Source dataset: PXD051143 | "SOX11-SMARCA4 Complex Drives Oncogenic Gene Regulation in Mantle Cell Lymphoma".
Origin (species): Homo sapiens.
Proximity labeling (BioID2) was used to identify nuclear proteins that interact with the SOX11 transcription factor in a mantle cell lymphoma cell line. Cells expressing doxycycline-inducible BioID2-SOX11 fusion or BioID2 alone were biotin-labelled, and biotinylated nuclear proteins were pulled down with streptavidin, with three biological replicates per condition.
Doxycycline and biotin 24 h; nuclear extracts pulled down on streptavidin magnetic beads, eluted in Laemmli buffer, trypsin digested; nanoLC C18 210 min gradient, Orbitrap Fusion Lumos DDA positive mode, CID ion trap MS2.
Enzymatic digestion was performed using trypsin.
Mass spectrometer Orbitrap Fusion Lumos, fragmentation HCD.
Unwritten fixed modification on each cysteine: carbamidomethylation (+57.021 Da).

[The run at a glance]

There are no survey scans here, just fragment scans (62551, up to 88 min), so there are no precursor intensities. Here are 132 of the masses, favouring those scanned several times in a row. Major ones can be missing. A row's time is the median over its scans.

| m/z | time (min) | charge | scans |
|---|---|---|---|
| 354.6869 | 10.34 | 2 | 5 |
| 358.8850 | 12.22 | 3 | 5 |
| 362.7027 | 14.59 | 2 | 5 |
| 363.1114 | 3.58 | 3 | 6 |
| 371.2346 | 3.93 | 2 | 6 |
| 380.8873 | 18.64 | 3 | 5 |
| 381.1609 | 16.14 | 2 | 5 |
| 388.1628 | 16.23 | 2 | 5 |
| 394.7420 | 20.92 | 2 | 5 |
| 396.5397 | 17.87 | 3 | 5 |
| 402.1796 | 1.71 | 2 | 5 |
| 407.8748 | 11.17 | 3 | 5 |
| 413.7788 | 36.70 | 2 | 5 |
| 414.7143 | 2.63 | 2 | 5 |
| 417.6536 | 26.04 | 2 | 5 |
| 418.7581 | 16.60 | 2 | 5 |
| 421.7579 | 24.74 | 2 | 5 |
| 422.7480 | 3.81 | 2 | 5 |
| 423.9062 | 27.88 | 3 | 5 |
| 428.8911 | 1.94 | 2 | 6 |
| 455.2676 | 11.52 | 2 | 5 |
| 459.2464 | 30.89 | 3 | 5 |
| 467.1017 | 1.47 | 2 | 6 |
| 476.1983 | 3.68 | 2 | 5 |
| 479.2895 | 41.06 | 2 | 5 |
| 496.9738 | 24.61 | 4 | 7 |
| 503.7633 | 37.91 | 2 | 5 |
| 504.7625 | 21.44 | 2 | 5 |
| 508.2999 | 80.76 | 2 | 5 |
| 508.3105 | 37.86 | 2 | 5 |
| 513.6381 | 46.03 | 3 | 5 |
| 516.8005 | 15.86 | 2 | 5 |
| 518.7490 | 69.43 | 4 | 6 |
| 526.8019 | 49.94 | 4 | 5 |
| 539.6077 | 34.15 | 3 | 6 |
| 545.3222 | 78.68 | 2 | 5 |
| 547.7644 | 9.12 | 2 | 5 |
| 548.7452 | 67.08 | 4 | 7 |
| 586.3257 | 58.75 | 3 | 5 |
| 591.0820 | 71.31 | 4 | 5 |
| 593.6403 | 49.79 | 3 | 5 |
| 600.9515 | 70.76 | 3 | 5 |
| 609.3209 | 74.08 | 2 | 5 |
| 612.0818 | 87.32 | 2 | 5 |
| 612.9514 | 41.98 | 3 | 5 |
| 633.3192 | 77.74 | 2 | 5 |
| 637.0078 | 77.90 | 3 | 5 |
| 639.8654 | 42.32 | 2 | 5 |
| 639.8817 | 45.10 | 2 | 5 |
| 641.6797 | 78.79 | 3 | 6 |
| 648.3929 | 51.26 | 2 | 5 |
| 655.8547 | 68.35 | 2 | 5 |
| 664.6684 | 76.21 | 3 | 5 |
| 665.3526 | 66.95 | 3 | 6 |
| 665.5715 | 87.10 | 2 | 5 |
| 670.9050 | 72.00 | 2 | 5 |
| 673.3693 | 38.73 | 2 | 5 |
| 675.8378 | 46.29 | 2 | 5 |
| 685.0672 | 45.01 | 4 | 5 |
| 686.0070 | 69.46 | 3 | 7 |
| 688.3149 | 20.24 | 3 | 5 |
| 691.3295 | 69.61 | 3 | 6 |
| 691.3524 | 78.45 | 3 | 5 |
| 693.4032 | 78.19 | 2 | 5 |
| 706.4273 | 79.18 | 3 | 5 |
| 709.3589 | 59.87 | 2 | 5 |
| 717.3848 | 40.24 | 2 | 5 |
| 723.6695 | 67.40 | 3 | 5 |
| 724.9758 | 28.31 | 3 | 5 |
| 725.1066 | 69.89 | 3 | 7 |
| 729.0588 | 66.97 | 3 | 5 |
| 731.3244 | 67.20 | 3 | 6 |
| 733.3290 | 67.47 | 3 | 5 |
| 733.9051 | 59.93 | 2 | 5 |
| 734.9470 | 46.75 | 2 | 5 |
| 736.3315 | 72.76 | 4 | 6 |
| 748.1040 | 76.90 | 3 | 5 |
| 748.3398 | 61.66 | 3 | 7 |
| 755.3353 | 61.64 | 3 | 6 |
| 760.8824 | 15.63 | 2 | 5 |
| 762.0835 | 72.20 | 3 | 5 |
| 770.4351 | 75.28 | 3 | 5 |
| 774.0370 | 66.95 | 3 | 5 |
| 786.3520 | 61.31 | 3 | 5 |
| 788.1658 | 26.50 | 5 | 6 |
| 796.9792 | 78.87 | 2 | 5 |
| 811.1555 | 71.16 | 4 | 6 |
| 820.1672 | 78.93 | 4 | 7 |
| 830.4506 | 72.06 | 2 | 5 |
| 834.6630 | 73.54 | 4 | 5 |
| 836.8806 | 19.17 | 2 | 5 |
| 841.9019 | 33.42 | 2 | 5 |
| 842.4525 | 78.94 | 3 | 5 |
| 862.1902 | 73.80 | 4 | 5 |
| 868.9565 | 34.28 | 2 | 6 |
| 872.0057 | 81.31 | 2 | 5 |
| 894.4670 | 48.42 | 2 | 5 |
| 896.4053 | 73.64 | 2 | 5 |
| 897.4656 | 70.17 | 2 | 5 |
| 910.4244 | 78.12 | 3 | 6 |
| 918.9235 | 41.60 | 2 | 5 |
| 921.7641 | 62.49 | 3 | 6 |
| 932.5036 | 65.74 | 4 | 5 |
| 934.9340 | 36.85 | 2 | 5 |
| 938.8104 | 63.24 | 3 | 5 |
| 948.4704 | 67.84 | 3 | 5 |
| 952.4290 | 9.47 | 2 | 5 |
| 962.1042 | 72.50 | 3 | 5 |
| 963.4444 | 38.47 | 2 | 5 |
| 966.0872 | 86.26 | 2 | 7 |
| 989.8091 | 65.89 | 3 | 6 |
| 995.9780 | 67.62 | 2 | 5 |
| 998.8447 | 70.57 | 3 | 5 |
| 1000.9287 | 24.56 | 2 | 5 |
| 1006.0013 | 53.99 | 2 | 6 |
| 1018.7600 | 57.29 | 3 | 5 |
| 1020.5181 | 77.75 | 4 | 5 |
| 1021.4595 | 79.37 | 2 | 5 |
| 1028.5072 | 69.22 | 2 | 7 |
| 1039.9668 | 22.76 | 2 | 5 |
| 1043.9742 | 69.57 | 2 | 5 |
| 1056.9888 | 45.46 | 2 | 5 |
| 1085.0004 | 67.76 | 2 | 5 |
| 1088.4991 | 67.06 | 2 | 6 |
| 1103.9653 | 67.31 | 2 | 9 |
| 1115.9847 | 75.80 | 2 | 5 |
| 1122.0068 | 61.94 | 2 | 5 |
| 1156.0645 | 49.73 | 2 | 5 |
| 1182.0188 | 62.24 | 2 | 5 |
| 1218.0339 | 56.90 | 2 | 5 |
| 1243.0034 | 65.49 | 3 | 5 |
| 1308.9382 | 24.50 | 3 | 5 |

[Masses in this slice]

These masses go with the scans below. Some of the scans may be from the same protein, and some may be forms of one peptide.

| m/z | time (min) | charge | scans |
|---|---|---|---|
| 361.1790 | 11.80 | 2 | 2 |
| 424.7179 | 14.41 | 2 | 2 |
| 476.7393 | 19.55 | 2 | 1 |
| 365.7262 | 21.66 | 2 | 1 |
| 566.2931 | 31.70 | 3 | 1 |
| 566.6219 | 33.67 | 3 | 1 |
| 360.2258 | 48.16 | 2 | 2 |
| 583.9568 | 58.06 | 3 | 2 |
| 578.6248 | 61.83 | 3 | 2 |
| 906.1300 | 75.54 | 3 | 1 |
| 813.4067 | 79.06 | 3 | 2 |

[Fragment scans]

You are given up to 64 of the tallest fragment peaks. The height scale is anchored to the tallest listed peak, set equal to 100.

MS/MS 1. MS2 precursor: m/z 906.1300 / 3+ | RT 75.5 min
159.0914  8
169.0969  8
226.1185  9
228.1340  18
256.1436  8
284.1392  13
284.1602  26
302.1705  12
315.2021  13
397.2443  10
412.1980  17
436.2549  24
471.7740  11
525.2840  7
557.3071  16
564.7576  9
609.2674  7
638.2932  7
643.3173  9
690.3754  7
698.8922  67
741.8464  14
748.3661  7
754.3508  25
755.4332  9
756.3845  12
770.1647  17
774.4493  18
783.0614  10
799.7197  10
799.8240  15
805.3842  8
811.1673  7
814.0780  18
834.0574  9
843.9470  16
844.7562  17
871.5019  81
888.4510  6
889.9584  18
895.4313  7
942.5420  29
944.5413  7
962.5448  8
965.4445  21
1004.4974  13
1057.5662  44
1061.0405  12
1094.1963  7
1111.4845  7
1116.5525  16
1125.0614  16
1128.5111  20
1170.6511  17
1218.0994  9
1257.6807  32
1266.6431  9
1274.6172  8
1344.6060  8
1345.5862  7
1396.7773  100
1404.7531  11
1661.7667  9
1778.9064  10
Best candidate: ALPWQLNDPNYFSIDAPPSFKPAK
Assignment confidence: almost certain, 99%
From: INO80 complex subunit C (INO80C, Q6PI98)
Interpreted peaks:
- immonium W, 159.09
- y3, 315.20
- int PWQ, 412.20
- y8++, 436.25
- y9++, 471.77
- int LPWQ, 525.28
- int PPSFK, 557.31
- int PNYFS, 609.27
- int PWQLND, 754.35
- y7, 774.45
- y22+++, 844.76
- y8, 871.50
- y16++, 889.96
- y9, 942.54
- y18++, 1004.50
- y10, 1057.57
- y19++, 1061.04
- y20-NH3++, 1116.55
- y20++, 1125.06
- y11, 1170.65
- y21++, 1218.10
- y12, 1257.68
- y13, 1404.75
- y16, 1778.91

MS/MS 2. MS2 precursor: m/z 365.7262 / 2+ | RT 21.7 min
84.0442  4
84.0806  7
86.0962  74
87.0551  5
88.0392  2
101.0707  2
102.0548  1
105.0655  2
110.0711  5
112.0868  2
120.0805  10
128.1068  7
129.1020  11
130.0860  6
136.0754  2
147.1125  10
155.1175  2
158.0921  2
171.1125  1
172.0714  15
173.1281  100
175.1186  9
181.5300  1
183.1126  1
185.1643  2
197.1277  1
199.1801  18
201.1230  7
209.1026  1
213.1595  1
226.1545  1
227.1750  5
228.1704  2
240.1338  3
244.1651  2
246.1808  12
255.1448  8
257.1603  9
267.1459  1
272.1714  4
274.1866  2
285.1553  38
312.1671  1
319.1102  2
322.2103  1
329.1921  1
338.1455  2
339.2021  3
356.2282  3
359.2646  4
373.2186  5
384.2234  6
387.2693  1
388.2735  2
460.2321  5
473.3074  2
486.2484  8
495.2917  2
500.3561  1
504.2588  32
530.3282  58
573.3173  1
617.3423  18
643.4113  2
Best candidate: SIGNLVK
Assignment confidence: almost certain, 99%
From: Retinoblastoma-binding protein 5 (RBBP5, Q15291) (or a close relative)
Interpreted peaks:
- immonium K-NH3, 84.08
- immonium L/I, 86.10
- immonium N, 87.06
- y1-H2O, 129.10
- y1-NH3, 130.09
- y1, 147.11
- int IG, 171.11
- int GN, 172.07
- a2, 173.13
- b2-H2O, 183.11
- int LV-CO, 185.16
- b2, 201.12
- int LV, 213.16
- y2-H2O, 228.17
- b3-H2O, 240.13
- y2, 246.18
- int IGN, 285.16
- y6++, 322.21
- y3, 359.26
- int GNLV, 384.22
- y4, 473.31
- y5, 530.33
- y6, 643.41

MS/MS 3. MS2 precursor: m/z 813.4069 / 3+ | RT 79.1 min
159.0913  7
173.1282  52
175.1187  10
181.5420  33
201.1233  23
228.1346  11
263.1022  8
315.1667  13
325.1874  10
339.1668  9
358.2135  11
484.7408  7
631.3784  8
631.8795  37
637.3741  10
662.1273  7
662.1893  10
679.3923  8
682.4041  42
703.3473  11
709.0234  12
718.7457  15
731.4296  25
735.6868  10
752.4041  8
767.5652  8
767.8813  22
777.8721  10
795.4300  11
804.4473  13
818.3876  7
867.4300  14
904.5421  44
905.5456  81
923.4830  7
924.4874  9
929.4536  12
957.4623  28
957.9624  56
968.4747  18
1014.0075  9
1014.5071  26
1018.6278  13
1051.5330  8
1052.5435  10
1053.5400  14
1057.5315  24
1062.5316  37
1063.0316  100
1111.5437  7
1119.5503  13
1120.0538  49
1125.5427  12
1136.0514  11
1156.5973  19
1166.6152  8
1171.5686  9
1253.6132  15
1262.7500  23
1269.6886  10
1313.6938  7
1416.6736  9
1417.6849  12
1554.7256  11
Best candidate: SINPLGGFVHYGEVTN[+0.9840]DFVMLK
Assignment confidence: highly likely, 90%
From: Large ribosomal subunit protein uL3 (RPL3, P39023)
Interpreted peaks:
- a2, 173.13
- b2, 201.12
- int LGG, 228.13
- b3, 315.17
- int INP, 325.19
- y8++, 484.74
- y5, 637.37
- y6, 752.40
- y14-NH3++, 818.39
- y7, 867.43
- y17++, 957.46
- y17++ M+1, 957.96
- y8, 968.47
- y18++, 1014.01
- y19++, 1062.53
- y20++, 1119.55
- y11, 1253.61
- y12, 1416.67
- y12 M+1, 1417.68

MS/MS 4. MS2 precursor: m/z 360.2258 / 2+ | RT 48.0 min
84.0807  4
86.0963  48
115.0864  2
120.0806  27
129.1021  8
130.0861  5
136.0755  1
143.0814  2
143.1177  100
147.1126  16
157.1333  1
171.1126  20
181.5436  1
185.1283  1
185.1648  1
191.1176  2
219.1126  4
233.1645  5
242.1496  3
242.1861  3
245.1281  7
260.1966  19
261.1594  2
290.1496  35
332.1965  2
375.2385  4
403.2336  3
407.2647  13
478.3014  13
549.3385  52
Best candidate: GLAAFLK
Assignment confidence: almost certain, 99%
From: Splicing factor 3B subunit 1 (SF3B1, O75533)
Interpreted peaks:
- immonium K-NH3, 84.08
- immonium L/I, 86.10
- int AA-CO, 115.09
- immonium F, 120.08
- y1-H2O, 129.10
- y1-NH3, 130.09
- int AA, 143.08
- a2, 143.12
- y1, 147.11
- int LA-CO, 157.13
- b2, 171.11
- int LA, 185.13
- int AF-CO, 191.12
- int AF, 219.11
- int FL-CO, 233.16
- b3, 242.15
- y2-H2O, 242.19
- y2, 260.20
- int FL, 261.16
- int AAF, 290.15
- int AFL, 332.20
- int LAAF, 403.23
- y3, 407.26
- y4, 478.30
- y5, 549.34

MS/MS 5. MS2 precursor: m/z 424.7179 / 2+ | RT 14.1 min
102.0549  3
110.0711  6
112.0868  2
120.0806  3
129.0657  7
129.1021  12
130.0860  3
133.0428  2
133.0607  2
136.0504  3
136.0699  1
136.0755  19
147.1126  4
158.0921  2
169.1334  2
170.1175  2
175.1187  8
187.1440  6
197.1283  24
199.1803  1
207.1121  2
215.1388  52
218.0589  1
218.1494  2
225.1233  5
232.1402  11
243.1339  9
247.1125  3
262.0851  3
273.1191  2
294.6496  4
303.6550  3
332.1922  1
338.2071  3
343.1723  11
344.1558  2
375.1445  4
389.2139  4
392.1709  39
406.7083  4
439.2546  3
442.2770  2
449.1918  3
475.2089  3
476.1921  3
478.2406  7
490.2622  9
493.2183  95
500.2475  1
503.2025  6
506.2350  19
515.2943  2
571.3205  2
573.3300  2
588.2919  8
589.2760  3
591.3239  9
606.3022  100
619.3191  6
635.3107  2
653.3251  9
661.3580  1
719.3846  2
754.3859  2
Best candidate: EILTCGR
Assignment confidence: almost certain, 99%
From: Retinoblastoma-binding protein 5 (RBBP5, Q15291)
Interpreted peaks:
- a1, 102.05
- immonium R-NH3, 112.09
- immonium C(cam), 133.04
- y1-NH3, 158.09
- y1, 175.12
- a2, 215.14
- int CG, 218.06
- b2-H2O, 225.12
- y2, 232.14
- b2, 243.13
- y4++, 247.11
- int TC, 262.09
- y5-H2O++, 294.65
- y5++, 303.66
- b3-H2O, 338.21
- y3-NH3, 375.14
- y3, 392.17
- b4-H2O, 439.25
- y4-H2O, 475.21
- y4-NH3, 476.19
- y4, 493.22
- y5-H2O, 588.29
- y5-NH3, 589.28
- y5, 606.30
- y6, 719.38

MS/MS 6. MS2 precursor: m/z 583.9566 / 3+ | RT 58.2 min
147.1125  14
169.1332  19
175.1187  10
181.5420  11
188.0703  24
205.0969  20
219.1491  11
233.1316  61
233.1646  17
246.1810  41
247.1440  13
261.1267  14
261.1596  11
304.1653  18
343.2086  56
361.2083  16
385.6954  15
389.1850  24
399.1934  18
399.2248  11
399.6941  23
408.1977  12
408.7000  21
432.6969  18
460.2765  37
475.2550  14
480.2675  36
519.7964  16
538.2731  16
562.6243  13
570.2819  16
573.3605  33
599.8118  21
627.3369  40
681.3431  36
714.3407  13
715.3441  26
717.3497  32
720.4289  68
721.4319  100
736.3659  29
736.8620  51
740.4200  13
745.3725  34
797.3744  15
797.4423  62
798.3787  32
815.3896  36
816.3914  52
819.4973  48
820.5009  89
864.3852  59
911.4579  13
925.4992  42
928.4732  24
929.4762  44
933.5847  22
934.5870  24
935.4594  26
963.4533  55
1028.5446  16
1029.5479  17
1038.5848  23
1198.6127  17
Best candidate: M[+15.9949]LQYCLQGLFHPAR
Assignment confidence: almost certain, 99%
From: Splicing factor 3B subunit 1 (SF3B1, O75533)
Interpreted peaks:
- y1, 175.12
- a2, 233.13
- b2, 261.13
- y3, 343.21
- b3, 389.19
- y7++, 399.22
- y4, 480.27
- y9++, 519.80
- p-CH4SO+++, 562.62
- y10++, 599.81
- y5, 627.34
- y11++, 681.34
- y12-NH3++, 736.86
- y6, 740.42
- y12++, 745.37
- y7, 797.44
- y8, 925.50
- y9, 1038.58
- y10, 1198.61

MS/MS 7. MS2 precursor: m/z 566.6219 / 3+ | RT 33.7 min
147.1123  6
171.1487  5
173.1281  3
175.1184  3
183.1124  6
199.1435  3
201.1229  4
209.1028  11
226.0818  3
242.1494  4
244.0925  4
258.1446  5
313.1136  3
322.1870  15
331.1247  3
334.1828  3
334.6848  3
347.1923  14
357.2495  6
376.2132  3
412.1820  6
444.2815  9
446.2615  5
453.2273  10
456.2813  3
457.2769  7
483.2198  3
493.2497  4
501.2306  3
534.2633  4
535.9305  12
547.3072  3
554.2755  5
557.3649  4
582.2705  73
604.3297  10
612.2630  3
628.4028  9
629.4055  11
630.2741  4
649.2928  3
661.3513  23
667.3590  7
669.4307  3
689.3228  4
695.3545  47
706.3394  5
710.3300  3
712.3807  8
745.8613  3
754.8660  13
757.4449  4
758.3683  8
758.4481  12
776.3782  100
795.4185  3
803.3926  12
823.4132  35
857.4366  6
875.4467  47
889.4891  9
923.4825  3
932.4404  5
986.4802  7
Best candidate: AHLMEIQVN[+0.9840]GGTVAEK
Assignment confidence: almost certain, 99%
From: Large ribosomal subunit protein uL3 (RPL3, P39023)
Interpreted peaks:
- y1, 147.11
- int TV-CO, 173.13
- int TV-H2O, 183.11
- int TV, 201.12
- b2, 209.10
- int IQ, 242.15
- y2-H2O, 258.14
- b3, 322.19
- int N[+0.9840]GGT, 331.12
- y3, 347.19
- y4, 446.26
- b4, 453.23
- y10-H2O++, 493.25
- y5, 547.31
- a5, 554.28
- b5, 582.27
- y6, 604.33
- y7, 661.35
- a6, 667.36
- b6, 695.35
- y8-H2O, 758.37
- y8, 776.38
- a7, 795.42
- b7, 823.41
- y9-H2O, 857.44
- y9, 875.45
- y10-NH3, 986.48

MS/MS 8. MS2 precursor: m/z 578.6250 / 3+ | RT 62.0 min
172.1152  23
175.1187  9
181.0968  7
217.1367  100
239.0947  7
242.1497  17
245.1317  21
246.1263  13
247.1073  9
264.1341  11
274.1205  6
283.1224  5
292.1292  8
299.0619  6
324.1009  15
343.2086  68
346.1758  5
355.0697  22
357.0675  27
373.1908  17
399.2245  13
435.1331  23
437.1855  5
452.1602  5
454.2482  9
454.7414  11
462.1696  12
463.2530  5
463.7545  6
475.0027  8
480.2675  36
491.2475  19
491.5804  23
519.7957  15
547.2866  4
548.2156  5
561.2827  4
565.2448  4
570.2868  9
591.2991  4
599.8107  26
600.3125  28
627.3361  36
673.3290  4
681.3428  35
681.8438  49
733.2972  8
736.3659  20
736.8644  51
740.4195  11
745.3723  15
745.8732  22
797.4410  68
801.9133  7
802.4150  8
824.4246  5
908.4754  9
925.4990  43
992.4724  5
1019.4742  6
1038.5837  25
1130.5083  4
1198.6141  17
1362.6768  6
Relative to scan 6, this peptide measures about 15.99 Da lighter. The peaks in common include that scan's y7++, y8, y9, y9++, y10, y10++, y11++ and y12++. Shifted by that mass: that scan's b2 to 245.13, b3 to 373.19.
Best candidate: MLQYCLQGLFHPAR
Assignment confidence: almost certain, 99%
From: Splicing factor 3B subunit 1 (SF3B1, O75533)
Interpreted peaks:
- y1, 175.12
- a2, 217.14
- int LQ, 242.15
- b2, 245.13
- int CL-CO, 246.13
- int QY-CO, 264.13
- int CL, 274.12
- int QY, 292.13
- int YC, 324.10
- y3, 343.21
- b3, 373.19
- y7++, 399.22
- int YCL, 437.19
- int QYC, 452.16
- y8-NH3++, 454.74
- y8++, 463.25
- y4, 480.27
- y9++, 519.80
- int LQYC, 565.24
- y10-NH3++, 591.30
- y10++, 599.81
- y10++ M+1, 600.31
- y5, 627.34
- y11++, 681.34
- y11++ M+1, 681.84
- y12-NH3++, 736.86
- y6, 740.42
- y12++, 745.37
- y12++ M+1, 745.87
- y7, 797.44
- y13++, 801.91
- y13++ M+1, 802.42
- y8-NH3, 908.48
- y8, 925.50
- y9, 1038.58
- y10, 1198.61

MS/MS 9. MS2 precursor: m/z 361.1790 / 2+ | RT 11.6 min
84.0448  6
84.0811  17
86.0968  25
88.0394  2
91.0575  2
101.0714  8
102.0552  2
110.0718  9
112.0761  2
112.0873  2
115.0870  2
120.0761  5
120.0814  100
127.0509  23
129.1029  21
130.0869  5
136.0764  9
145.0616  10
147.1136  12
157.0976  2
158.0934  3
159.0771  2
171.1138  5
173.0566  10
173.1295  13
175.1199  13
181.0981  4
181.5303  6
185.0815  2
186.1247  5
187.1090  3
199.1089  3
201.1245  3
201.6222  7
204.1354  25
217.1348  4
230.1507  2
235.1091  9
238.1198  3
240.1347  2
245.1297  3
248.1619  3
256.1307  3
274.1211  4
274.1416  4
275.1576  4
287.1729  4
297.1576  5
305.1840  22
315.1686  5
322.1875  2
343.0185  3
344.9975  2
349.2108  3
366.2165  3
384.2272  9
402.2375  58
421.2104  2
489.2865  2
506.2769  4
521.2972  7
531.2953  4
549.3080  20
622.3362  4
Best candidate: GDFPTGK
Assignment confidence: almost certain, 99%
From: Thyroid hormone receptor-associated protein 3 (THRAP3, Q9Y2W1)
Interpreted peaks:
- immonium K-NH3, 84.08
- immonium D, 88.04
- immonium F, 120.08
- y1-H2O, 129.10
- y1-NH3, 130.09
- a2, 145.06
- y1, 147.11
- int TG, 159.08
- int PT-CO, 171.11
- b2, 173.06
- int PT-H2O, 181.10
- y2-H2O, 186.12
- y2-NH3, 187.11
- int PT, 199.11
- y4++, 201.62
- y2, 204.14
- int FP-CO, 217.13
- int PTG-H2O, 238.12
- int FP, 245.13
- int PTG, 256.13
- y5++, 275.16
- y3-H2O, 287.17
- y3, 305.18
- y4-H2O, 384.23
- y4, 402.24
- y5-H2O, 531.30
- y5, 549.31

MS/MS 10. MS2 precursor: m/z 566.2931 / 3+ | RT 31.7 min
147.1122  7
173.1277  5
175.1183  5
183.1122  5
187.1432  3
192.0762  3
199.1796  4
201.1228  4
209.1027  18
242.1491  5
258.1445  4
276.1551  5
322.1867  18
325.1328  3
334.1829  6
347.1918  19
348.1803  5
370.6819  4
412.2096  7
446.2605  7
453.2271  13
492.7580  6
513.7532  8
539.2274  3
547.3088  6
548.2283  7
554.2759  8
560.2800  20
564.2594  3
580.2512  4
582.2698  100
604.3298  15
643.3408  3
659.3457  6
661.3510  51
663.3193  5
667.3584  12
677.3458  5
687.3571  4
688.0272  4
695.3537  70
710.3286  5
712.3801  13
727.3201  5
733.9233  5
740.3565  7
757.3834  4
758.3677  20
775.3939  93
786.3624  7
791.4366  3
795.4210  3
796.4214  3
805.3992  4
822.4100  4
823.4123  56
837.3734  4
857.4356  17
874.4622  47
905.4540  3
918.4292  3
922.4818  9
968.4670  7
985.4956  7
Relative to scan 7, the neutral mass is about 0.99 Da lighter. The peaks in common include that scan's b6, b7, y1, y3, y4, y5, y6 and y7. Moved by the same mass: scan 7's y8 to 775.39, y9 to 874.46.
Best candidate: AHLMEIQVNGGTVAEK
Assignment confidence: almost certain, 99%
From: Large ribosomal subunit protein uL3 (RPL3, P39023)
Interpreted peaks:
- y1, 147.11
- int TV-CO, 173.13
- int TV-H2O, 183.11
- int TV, 201.12
- b2, 209.10
- int IQ, 242.15
- y2-H2O, 258.14
- y2, 276.16
- b3, 322.19
- y3, 347.19
- b6++, 348.18
- b7++, 412.21
- y4, 446.26
- b4, 453.23
- y10-H2O++, 492.76
- y5, 547.31
- a5, 554.28
- b5-H2O, 564.26
- b5, 582.27
- y6, 604.33
- y7-H2O, 643.34
- y7, 661.35
- a6, 667.36
- b6-H2O, 677.35
- b6, 695.35
- y8-H2O, 757.38
- y8-NH3, 758.37
- y8, 775.39
- a7, 795.42
- a7 M+1, 796.42
- b7-H2O, 805.40
- b7, 823.41
- y9-NH3, 857.44
- y9, 874.46
- b8-NH3, 905.45
- b8, 922.48
- y10-NH3, 985.50

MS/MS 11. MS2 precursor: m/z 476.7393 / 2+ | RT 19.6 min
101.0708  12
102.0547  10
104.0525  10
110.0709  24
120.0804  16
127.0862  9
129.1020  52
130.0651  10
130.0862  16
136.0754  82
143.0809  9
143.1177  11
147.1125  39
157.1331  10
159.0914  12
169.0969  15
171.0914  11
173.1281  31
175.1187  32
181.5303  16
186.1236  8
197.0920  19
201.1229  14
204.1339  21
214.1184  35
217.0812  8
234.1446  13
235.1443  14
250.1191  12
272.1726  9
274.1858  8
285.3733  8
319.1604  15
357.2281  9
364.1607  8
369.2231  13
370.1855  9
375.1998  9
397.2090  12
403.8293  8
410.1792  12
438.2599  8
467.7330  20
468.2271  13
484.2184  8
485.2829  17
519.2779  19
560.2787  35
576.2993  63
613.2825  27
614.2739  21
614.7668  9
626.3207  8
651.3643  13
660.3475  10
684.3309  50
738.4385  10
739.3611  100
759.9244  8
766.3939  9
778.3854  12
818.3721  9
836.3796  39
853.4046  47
Best candidate: VNYGSLDGK
Assignment confidence: almost certain, 99%
From: Histone acetyltransferase KAT6B (KAT6B, Q8WYB5)
Interpreted peaks:
- y1-H2O, 129.10
- y1-NH3, 130.09
- immonium Y, 136.08
- y1, 147.11
- int SL-CO, 173.13
- a2, 186.12
- b2-NH3, 197.09
- int SL, 201.12
- y2, 204.13
- b2, 214.12
- y3, 319.16
- y7++, 370.19
- p-H2O++, 467.73
- p-NH3++, 468.23
- y5, 519.28
- y6, 576.30
- y7, 739.36
- y8-NH3, 836.38
- y8, 853.40

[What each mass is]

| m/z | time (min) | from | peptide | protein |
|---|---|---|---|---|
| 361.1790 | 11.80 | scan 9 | GDFPTGK | THRAP3 |
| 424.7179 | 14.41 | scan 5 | EILTCGR | RBBP5 |
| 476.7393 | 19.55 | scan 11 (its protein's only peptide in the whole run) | VNYGSLDGK | KAT6B (rests on one peptide) |
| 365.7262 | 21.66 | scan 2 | SIGNLVK | RBBP5 (or a close relative) |
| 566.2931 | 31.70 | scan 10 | AHLMEIQVNGGTVAEK | RPL3 |
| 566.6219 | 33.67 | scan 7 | AHLMEIQVN[+0.9840]GGTVAEK | RPL3 |
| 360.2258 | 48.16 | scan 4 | GLAAFLK | SF3B1 |
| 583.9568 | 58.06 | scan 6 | M[+15.9949]LQYCLQGLFHPAR | SF3B1 |
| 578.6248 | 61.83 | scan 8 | MLQYCLQGLFHPAR | SF3B1 |
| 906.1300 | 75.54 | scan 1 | ALPWQLNDPNYFSIDAPPSFKPAK | INO80C |
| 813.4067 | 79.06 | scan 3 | SINPLGGFVHYGEVTN[+0.9840]DFVMLK | RPL3 |

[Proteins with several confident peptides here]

- Scans 2 and 5: 2 peptides of Retinoblastoma-binding protein 5 (RBBP5, Q15291). These scans cover residues 229-235 and 282-288 of its 538 residues. 1 of the peptides could also come from a close relative.
- Scans 3, 7 and 10: 2 peptides of Large ribosomal subunit protein uL3 (RPL3, P39023). These scans cover residues 178-193 and 313-334 of its 403 residues.
- Scans 4, 6 and 8: 2 peptides of Splicing factor 3B subunit 1 (SF3B1, O75533). These scans cover residues 742-748 and 1246-1259 of its 1304 residues.